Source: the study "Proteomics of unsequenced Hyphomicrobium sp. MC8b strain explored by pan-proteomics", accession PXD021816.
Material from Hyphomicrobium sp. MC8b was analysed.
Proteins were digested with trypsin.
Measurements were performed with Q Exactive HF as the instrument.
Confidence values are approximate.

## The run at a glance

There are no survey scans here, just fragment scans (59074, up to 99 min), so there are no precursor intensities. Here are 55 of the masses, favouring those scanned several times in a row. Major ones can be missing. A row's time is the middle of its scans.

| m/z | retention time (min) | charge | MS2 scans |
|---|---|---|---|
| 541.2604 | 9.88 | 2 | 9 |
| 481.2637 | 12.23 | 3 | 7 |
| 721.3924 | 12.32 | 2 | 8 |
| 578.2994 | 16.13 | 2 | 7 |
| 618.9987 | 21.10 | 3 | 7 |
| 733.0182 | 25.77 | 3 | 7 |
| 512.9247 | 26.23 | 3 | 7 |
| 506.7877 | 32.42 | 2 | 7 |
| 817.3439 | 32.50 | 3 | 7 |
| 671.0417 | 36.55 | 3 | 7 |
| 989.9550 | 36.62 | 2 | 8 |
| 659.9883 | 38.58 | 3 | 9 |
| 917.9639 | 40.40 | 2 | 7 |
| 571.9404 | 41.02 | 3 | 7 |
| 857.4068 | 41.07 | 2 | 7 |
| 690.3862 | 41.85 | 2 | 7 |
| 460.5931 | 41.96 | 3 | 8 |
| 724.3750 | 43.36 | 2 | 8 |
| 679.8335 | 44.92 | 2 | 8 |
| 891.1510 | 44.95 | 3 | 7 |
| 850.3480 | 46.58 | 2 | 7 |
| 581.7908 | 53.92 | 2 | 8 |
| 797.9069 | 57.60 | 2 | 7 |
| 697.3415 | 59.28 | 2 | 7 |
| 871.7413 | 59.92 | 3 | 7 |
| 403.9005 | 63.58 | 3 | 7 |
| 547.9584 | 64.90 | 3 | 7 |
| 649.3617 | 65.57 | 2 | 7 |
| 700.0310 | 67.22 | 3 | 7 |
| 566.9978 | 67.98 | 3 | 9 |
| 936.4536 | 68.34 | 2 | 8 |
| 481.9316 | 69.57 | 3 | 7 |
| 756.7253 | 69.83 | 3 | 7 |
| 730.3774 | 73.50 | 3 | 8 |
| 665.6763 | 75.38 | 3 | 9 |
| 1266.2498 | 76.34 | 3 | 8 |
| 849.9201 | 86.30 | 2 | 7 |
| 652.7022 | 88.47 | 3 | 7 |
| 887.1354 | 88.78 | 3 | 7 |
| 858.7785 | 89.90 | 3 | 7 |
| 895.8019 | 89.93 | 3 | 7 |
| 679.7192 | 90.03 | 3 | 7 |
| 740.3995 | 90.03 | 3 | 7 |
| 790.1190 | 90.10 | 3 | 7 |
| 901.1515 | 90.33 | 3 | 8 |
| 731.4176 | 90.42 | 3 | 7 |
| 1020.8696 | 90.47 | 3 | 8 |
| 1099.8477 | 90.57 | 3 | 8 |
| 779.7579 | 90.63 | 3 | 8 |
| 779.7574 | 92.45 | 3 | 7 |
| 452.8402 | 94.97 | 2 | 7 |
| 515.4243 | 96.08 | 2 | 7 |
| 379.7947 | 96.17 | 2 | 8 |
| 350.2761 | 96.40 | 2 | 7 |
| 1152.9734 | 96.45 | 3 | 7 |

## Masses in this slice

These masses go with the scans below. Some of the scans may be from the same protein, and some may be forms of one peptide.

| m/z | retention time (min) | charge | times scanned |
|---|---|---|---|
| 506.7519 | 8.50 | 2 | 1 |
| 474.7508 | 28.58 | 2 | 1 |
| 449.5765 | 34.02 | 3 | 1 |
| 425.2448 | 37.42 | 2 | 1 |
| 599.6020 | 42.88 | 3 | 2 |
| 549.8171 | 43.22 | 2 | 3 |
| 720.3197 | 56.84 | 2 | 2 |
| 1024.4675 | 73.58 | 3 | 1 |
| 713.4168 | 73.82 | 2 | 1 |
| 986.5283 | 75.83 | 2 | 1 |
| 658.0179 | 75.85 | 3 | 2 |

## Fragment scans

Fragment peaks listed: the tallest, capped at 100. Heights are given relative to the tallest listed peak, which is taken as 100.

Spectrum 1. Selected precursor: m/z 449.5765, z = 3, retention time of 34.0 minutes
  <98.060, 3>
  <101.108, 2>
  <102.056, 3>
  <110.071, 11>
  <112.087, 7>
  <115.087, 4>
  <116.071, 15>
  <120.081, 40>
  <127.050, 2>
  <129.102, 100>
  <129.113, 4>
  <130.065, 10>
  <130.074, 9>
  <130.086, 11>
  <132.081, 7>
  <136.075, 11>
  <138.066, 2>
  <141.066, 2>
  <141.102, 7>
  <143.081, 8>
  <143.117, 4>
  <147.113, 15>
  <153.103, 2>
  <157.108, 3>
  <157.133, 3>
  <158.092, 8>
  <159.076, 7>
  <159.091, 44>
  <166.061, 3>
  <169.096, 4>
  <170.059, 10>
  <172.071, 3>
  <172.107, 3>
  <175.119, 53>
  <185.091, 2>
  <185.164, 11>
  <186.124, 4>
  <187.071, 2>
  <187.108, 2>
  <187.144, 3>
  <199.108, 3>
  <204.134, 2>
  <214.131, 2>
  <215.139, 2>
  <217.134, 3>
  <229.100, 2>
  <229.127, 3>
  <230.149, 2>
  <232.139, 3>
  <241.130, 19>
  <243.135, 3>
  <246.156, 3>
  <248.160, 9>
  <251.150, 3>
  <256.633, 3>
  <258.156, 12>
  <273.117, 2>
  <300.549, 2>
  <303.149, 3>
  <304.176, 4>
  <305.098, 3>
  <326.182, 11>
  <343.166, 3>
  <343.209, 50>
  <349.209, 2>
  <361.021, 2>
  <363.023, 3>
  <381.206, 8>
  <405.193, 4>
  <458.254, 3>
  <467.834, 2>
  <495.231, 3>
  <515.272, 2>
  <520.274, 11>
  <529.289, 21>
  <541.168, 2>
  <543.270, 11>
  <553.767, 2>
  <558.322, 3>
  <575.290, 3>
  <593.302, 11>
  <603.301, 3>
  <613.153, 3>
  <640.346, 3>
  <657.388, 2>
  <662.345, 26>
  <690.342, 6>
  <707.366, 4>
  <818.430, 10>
Fragment ions: imm. K at 101.108, imm. R-NH3 at 112.087, imm. F at 120.081, imm. R at 129.113, internal PA-CO at 141.102, y1-H2O+ at 157.108, y1-NH3+ at 158.092, imm. W at 159.091, internal PA at 169.096, y3++ at 172.107, y1+ at 175.119, internal PM at 229.100, y2-NH3+ at 229.127, b2-NH3+ at 241.130, y2+ at 246.156, y4-NH3++ at 256.633, b2+ at 258.156, y3-NH3+ at 326.182, y3+ at 343.209, a5+ at 515.272, y4+ at 529.289, b5+ at 543.270, y5+ at 657.388, a6+ at 662.345, b6+ at 690.342, b7+ at 818.430
Match: TRPMGFKWPAR (0.99)
Protein: Trimethylamine monooxygenase (SAMN04488557_1893, A0A1I7NF14, Hyphomicrobium facile)

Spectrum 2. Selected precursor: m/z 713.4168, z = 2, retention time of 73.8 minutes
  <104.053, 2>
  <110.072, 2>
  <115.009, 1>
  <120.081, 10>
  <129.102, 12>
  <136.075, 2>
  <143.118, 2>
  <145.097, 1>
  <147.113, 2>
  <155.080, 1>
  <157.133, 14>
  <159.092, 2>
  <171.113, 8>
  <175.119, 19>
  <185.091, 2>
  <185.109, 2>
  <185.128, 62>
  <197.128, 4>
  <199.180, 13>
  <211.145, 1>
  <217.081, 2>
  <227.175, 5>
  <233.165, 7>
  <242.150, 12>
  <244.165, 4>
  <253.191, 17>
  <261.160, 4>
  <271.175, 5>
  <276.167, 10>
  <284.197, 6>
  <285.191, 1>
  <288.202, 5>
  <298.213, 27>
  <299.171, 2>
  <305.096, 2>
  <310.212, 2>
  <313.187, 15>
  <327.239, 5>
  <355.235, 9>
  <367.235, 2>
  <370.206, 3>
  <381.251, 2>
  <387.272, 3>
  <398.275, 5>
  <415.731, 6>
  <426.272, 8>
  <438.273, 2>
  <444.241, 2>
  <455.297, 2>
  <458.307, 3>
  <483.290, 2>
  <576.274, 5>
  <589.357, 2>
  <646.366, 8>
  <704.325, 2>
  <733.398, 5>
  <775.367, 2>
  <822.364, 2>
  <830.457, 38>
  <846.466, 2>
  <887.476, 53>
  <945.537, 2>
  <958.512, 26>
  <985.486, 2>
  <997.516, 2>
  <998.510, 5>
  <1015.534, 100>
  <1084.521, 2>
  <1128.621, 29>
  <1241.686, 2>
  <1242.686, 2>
Fragment ions: imm. M at 104.053, internal IG-CO at 143.118, internal GP at 155.080, a2+ at 157.133, internal IG at 171.113, y1+ at 175.119, internal PS at 185.091, b2+ at 185.128, internal II-CO at 199.180, internal II at 227.175, internal IGA at 242.150, y2-NH3+ at 271.175, internal IIG at 284.197, y2+ at 288.202, b3+ at 298.213, internal IGAG at 299.171, internal AIIG at 355.235, y3+ at 387.272, y8++ at 415.731, y9++ at 444.241, y4+ at 458.307, y6+ at 646.366, y7+ at 733.398, y8+ at 830.457, y9+ at 887.476, y10+ at 958.512, y11-H2O+ at 997.516, y11-NH3+ at 998.510, y11+ at 1015.534, y12+ at 1128.621
Match: IAIIGAGPSGMAVLR (0.99)
Protein: Trimethylamine monooxygenase (SAMN04488557_1893, A0A1I7NF14, Hyphomicrobium facile)

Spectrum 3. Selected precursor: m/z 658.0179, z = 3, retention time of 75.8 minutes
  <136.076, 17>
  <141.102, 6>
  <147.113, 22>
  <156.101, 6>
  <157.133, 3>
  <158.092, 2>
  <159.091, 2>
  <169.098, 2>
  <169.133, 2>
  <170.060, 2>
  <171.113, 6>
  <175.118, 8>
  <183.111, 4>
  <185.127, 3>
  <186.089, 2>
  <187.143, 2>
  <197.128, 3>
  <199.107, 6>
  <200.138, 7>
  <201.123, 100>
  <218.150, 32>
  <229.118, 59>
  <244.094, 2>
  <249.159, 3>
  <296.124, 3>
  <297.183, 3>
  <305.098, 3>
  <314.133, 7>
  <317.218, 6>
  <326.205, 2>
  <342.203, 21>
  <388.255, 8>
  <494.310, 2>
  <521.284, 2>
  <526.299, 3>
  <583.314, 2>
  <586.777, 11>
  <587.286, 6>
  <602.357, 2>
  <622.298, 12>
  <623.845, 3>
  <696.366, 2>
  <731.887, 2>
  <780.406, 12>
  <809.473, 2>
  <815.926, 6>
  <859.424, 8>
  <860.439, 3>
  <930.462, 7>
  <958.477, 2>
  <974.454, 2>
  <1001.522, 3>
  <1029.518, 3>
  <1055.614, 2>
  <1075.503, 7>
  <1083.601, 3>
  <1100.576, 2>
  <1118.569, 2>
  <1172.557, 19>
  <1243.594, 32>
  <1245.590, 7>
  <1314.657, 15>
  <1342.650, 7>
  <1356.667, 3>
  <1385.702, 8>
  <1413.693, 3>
Fragment ions: imm. Y at 136.076, internal AP-CO at 141.102, y1+ at 147.113, internal LA-CO at 157.133, internal AP at 169.098, internal AV at 171.113, internal LA at 185.127, internal PT at 199.107, y2-H2O+ at 200.138, a2+ at 201.123, y2+ at 218.150, b2+ at 229.118, internal PTD-H2O at 296.124, internal PTD at 314.133, y3+ at 317.218, b3+ at 342.203, y4+ at 388.255, y11++ at 623.845, internal PRLDVD at 696.366, y13++ at 731.887, y14++ at 780.406, y15++ at 815.926
Match: DLLAPTDYPRLDVDAVAK (0.99)
Protein: Trimethylamine monooxygenase (SAMN04488557_1893, A0A1I7NF14, Hyphomicrobium facile)

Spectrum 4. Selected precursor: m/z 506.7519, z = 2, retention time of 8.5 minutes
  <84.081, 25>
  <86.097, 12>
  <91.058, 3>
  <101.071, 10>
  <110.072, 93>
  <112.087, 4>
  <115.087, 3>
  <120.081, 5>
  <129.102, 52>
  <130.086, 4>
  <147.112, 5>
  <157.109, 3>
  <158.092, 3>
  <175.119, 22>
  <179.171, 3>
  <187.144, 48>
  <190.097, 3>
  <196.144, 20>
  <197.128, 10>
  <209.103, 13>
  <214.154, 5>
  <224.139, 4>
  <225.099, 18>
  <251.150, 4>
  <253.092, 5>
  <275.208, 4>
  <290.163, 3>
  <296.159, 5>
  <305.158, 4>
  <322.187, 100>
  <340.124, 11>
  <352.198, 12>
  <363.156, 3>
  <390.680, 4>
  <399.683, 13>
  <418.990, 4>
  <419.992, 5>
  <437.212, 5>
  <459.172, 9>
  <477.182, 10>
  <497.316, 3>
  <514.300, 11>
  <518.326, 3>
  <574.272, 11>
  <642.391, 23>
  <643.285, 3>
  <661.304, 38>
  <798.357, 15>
Fragment ions: imm. L/I at 86.097, imm. H at 110.072, imm. R-NH3 at 112.087, imm. F at 120.081, y1-H2O+ at 157.109, y1-NH3+ at 158.092, y1+ at 175.119, a2+ at 187.144, b2-H2O+ at 197.128, internal HS at 225.099, internal LH at 251.150, internal HD at 253.092, y2-NH3+ at 305.158, y2+ at 322.187, internal SHD at 340.124, b3+ at 352.198, y6-H2O++ at 390.680, y6++ at 399.683, y3+ at 437.212, internal HSHD at 477.182, y4+ at 574.272, y5-H2O+ at 643.285, y5+ at 661.304, y6+ at 798.357
Match: TLHSHDFR (0.99)
Protein: Trimethylamine monooxygenase (SAMN04488557_1893, A0A1I7NF14, Hyphomicrobium facile)

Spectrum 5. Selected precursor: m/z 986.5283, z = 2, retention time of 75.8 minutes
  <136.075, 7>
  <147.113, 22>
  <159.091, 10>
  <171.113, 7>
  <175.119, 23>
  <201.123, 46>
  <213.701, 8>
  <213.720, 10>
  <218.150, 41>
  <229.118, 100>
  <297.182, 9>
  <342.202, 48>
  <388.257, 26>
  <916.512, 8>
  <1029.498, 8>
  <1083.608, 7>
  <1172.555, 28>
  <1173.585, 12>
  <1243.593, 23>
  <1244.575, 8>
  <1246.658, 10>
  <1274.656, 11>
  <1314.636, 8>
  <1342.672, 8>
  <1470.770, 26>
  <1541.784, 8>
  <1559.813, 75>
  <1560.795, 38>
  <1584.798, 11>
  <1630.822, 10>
Same neutral mass as scan 3, at another charge and at about the same time. The peaks in common include that scan's b2+, b3+, y1+, y2+ and y4+.
Fragment ions: imm. Y at 136.075, y1+ at 147.113, internal AV at 171.113, a2+ at 201.123, y2+ at 218.150, b2+ at 229.118, b3+ at 342.202, y4+ at 388.257, y10+ at 1083.608, y11+ at 1246.658, y14-H2O+ at 1541.784, y14+ at 1559.813, b14+ at 1584.798, y15+ at 1630.822
Match: DLLAPTDYPRLDVDAVAK (0.90)
Protein: Trimethylamine monooxygenase (SAMN04488557_1893, A0A1I7NF14, Hyphomicrobium facile)

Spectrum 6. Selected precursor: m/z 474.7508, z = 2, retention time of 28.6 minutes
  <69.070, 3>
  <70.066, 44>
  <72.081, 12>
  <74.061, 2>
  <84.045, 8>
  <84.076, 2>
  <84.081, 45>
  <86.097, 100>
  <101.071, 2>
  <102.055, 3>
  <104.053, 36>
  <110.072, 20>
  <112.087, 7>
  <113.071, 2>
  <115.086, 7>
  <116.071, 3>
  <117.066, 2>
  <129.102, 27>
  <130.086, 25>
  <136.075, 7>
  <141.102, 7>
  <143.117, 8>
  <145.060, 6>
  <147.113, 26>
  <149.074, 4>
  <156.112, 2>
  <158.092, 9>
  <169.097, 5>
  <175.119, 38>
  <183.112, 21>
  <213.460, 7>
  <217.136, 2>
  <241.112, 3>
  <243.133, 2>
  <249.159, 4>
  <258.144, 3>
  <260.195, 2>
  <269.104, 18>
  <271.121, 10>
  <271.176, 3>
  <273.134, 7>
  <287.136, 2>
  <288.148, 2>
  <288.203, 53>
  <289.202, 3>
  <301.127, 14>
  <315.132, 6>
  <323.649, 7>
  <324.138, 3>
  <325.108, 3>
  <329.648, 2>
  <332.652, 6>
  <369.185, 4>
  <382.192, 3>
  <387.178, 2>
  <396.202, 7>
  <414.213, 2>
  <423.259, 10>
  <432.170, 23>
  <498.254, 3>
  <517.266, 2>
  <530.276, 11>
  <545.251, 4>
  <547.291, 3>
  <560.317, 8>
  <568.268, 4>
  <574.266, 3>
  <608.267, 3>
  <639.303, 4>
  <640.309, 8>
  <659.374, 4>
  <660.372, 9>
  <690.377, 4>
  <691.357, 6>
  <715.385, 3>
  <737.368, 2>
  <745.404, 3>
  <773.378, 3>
Fragment ions: imm. K-NH3 at 84.081, imm. L/I at 86.097, imm. M at 104.053, imm. H at 110.072, a2+ at 117.066, y1-H2O+ at 129.102, y1-NH3+ at 130.086, imm. Y at 136.075, b2+ at 145.060, y1+ at 147.113, b3+ at 258.144, y2+ at 260.195, internal IMH at 382.192, internal HYI at 414.213, y3+ at 423.259, internal MHY at 432.170, internal IMHY at 545.251, y4+ at 560.317, y5+ at 691.357
Match: SGIMHYIK (0.80)
Protein: Trimethylamine monooxygenase (SAMN04488557_1893, A0A1I7NF14, Hyphomicrobium facile), if the peptide is right

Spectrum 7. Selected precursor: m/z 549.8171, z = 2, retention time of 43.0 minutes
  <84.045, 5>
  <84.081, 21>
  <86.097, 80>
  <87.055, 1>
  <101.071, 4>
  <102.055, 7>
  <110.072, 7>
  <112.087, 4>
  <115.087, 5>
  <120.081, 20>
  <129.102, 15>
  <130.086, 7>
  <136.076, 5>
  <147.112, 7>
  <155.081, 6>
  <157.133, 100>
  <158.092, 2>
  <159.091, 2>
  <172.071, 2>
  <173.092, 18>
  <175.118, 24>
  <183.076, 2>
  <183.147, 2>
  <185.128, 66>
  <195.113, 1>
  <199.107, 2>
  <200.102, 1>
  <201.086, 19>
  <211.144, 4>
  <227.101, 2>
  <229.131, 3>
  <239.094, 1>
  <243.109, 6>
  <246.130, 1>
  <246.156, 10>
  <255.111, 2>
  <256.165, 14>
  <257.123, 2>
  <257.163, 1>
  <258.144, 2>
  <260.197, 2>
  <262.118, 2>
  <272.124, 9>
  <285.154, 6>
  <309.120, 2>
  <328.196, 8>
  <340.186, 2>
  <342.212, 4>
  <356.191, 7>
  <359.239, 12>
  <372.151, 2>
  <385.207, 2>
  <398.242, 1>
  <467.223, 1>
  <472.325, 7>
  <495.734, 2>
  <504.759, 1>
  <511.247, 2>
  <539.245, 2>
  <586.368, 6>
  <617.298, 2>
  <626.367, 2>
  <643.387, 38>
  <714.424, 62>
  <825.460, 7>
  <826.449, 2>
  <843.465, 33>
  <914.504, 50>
Fragment ions: imm. E-H2O at 84.045, imm. L/I at 86.097, imm. N at 87.055, imm. E at 102.055, imm. R-NH3 at 112.087, a2+ at 157.133, y1-NH3+ at 158.092, internal GN at 172.071, internal AE-CO at 173.092, y1+ at 175.118, internal AE-H2O at 183.076, b2+ at 185.128, internal AE at 201.086, y2-NH3+ at 229.131, internal AGN at 243.109, y2+ at 246.156, b3+ at 256.165, internal AEA at 272.124, internal GNI at 285.154, y3-NH3+ at 342.212, internal AGNI at 356.191, y3+ at 359.239, internal EAGN at 372.151, b4+ at 385.207, internal GNII at 398.242, y4+ at 472.325, y5+ at 586.368, y6-NH3+ at 626.367, y6+ at 643.387, y7+ at 714.424, y8-H2O+ at 825.460, y8+ at 843.465, y9+ at 914.504
Match: ALAEAGNIIAR (0.99)

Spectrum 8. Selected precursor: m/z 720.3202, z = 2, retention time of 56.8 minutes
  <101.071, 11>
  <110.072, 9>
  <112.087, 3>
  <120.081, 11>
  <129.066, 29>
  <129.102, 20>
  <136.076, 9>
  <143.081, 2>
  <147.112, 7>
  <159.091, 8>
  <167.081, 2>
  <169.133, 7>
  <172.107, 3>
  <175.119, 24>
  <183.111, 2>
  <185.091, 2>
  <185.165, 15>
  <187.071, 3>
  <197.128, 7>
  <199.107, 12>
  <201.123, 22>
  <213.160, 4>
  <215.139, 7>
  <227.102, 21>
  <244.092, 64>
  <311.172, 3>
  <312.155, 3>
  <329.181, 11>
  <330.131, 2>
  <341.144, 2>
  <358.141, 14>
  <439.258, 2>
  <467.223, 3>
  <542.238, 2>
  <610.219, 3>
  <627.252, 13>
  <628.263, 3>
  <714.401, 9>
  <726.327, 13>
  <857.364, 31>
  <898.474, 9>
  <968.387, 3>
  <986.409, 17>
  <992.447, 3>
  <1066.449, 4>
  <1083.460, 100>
Fragment ions: a2+ at 101.071, imm. R-NH3 at 112.087, b2+ at 129.066, imm. Y at 136.076, y1+ at 175.119, internal AD at 187.071, internal PE-CO at 199.107, internal PE at 227.102, b3+ at 244.092, internal PEM at 358.141, y3+ at 467.223, y8++ at 542.238, y4+ at 627.252, y5+ at 726.327, y6+ at 857.364, y7-H2O+ at 968.387, y7+ at 986.409, y8+ at 1083.460
Match: GADIPEMVC[Carbamidomethyl]YER (0.99)
Protein: Trimethylamine monooxygenase (SAMN04488557_1893, A0A1I7NF14, Hyphomicrobium facile)

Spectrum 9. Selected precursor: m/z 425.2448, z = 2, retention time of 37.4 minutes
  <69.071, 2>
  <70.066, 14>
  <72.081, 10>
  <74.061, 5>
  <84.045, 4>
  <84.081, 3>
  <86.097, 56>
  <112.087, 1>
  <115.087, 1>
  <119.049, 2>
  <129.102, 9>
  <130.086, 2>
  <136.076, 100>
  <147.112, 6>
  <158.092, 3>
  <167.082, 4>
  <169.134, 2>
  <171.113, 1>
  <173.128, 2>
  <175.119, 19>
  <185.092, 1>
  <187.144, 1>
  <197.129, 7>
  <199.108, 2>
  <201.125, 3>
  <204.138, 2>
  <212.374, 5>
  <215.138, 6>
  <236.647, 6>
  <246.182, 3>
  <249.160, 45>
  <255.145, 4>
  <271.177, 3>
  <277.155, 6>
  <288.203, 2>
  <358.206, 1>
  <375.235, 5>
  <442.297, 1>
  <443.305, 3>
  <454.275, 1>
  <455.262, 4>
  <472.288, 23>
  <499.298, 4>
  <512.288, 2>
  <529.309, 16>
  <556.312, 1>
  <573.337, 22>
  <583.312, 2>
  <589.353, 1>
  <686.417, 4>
Fragment ions: imm. P at 70.066, imm. T at 74.061, imm. L/I at 86.097, imm. R-NH3 at 112.087, imm. Y at 136.076, y1-NH3+ at 158.092, internal PS-H2O at 167.082, internal TP-CO at 171.113, internal SL-CO at 173.128, y1+ at 175.119, internal PS at 185.092, internal LT-CO at 187.144, internal LT-H2O at 197.129, internal TP at 199.108, internal SL at 201.125, internal LT at 215.138, y4++ at 236.647, a2+ at 249.160, y2-NH3+ at 271.177, b2+ at 277.155, y2+ at 288.203, y3-NH3+ at 358.206, y3+ at 375.235, y4-H2O+ at 454.275, y4-NH3+ at 455.262, y4+ at 472.288, y5-NH3+ at 556.312, y5+ at 573.337, y6+ at 686.417
Match: YLTPSLR (0.50); else YITPSLR (0.50)
These differ only by I and L, which have the same mass.
Protein: Opacity protein (SAMN04488557_0878, A0A1I7MZS5, Hyphomicrobium facile)

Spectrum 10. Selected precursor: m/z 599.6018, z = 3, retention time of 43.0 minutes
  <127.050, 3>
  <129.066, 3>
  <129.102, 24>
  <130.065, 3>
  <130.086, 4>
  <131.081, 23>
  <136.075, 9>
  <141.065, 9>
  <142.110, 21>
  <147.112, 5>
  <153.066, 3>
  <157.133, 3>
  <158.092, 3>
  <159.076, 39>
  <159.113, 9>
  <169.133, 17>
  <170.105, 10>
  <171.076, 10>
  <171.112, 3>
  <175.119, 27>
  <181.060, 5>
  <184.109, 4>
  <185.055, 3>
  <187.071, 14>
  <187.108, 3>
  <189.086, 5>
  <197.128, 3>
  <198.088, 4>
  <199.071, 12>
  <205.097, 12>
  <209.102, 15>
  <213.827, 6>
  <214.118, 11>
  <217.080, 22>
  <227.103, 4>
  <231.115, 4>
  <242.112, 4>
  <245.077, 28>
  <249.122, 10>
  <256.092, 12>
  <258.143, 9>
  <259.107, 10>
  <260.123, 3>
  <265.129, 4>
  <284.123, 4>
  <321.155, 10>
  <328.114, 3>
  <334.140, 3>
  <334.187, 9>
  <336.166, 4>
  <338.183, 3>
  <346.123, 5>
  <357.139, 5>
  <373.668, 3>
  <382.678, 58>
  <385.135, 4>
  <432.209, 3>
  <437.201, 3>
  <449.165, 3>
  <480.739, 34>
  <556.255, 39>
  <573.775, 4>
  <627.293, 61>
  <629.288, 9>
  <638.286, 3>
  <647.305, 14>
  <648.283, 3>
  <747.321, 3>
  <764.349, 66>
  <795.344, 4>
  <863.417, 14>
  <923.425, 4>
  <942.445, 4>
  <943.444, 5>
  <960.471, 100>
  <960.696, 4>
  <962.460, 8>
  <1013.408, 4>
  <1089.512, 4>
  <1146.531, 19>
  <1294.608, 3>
Fragment ions: a2+ at 131.081, imm. Y at 136.075, b2-H2O+ at 141.065, y1-NH3+ at 158.092, b2+ at 159.076, internal PV-CO at 169.133, y1+ at 175.119, internal GE at 187.071, internal TD-CO at 189.086, internal PV at 197.128, internal TD-H2O at 199.071, internal FG at 205.097, internal HA at 209.102, internal TD at 217.080, internal EP at 227.103, b3-H2O+ at 242.112, internal DE at 245.077, b3+ at 260.123, internal GEP at 284.123, y2-NH3+ at 321.155, internal TDE-H2O at 328.114, internal EFG at 334.140, internal PVH at 334.187, y2+ at 338.183, internal TDE at 346.123, b4-H2O+ at 357.139, y6++ at 382.678, y7++ at 432.209, internal DEFG at 449.165, y8++ at 480.739, y4+ at 556.255, y10++ at 573.775, y5+ at 627.293, y11++ at 647.305, y6-NH3+ at 747.321, y6+ at 764.349, y7+ at 863.417, y8-NH3+ at 943.444, y8+ at 960.471, y9+ at 1089.512, y10+ at 1146.531
Match: TGTDEFGEPVHASMYR (0.99)
Protein: Trimethylamine monooxygenase (SAMN04488557_1893, A0A1I7NF14, Hyphomicrobium facile)

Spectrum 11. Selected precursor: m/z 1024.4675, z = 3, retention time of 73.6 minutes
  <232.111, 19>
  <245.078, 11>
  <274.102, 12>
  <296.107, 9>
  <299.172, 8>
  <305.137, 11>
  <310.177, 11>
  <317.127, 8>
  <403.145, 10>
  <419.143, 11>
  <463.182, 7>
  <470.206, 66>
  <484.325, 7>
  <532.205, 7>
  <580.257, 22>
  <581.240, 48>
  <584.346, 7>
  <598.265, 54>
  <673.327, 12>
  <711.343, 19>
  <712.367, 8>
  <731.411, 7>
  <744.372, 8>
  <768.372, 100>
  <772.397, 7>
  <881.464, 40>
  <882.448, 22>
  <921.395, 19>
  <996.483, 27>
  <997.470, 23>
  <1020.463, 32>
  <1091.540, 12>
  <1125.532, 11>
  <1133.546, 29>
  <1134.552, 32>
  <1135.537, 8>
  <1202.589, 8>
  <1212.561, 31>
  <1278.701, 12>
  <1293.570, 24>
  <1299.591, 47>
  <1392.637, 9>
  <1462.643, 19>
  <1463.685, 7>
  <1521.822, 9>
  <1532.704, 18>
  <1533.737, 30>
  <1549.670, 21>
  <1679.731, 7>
Fragment ions: internal DE at 245.078, b3+ at 274.102, internal GIQ at 299.172, y2+ at 310.177, internal C[Carbamidomethyl]VG at 317.127, b4+ at 403.145, internal SSED at 419.143, internal ADEF at 463.182, y3+ at 470.206, b5-H2O+ at 532.205, y4-H2O+ at 580.257, y4-NH3+ at 581.240, y4+ at 598.265, y5+ at 711.343, y6+ at 768.372, y7+ at 881.464, b9+ at 921.395, y8+ at 996.483, b10+ at 1020.463, y9+ at 1125.532, b11+ at 1133.546, b11+ isotope at 1134.552, y10+ at 1212.561, b12+ at 1293.570, y11+ at 1299.591, b13+ at 1392.637, y12+ at 1462.643, y13+ at 1549.670
Match: SADEFAGKN[Deamidated]VLC[Carbamidomethyl]VGASYSSEDIGIQC[Carbamidomethyl]YK via the M+2 peak (0.90)
Protein: a variant or close relative of Trimethylamine monooxygenase (SAMN04488557_1893, A0A1I7NF14, Hyphomicrobium facile)

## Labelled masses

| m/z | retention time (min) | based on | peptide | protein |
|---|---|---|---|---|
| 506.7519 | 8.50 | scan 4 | TLHSHDFR | Trimethylamine monooxygenase (A0A1I7NF14) |
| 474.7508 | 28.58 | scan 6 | SGIMHYIK (uncertain) | Trimethylamine monooxygenase (A0A1I7NF14), if the peptide is right |
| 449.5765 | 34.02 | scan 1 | TRPMGFKWPAR | Trimethylamine monooxygenase (A0A1I7NF14) |
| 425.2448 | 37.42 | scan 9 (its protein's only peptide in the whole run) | YLTPSLR (I or L uncertain) | Opacity protein (A0A1I7MZS5) (rests on one peptide) |
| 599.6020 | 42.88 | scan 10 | TGTDEFGEPVHASMYR | Trimethylamine monooxygenase (A0A1I7NF14) |
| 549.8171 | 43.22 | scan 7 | ALAEAGNIIAR | - |
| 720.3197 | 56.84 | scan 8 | GADIPEMVC[Carbamidomethyl]YER | Trimethylamine monooxygenase (A0A1I7NF14) |
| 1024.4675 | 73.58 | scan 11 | SADEFAGKN[Deamidated]VLC[Carbamidomethyl]VGASYSSEDIGIQC[Carbamidomethyl]YK via the M+2 peak | a variant or close relative of Trimethylamine monooxygenase (A0A1I7NF14) |
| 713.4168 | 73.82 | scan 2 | IAIIGAGPSGMAVLR | Trimethylamine monooxygenase (A0A1I7NF14) |
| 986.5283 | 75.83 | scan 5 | DLLAPTDYPRLDVDAVAK | Trimethylamine monooxygenase (A0A1I7NF14) |
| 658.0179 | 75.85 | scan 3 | DLLAPTDYPRLDVDAVAK | Trimethylamine monooxygenase (A0A1I7NF14) |

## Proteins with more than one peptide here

- Scans 1, 2, 3, 4, 5, 8, 10 and 11: 7 peptides of Trimethylamine monooxygenase (SAMN04488557_1893, A0A1I7NF14, Hyphomicrobium facile) or of its close relatives. Scan 6 may belong here too.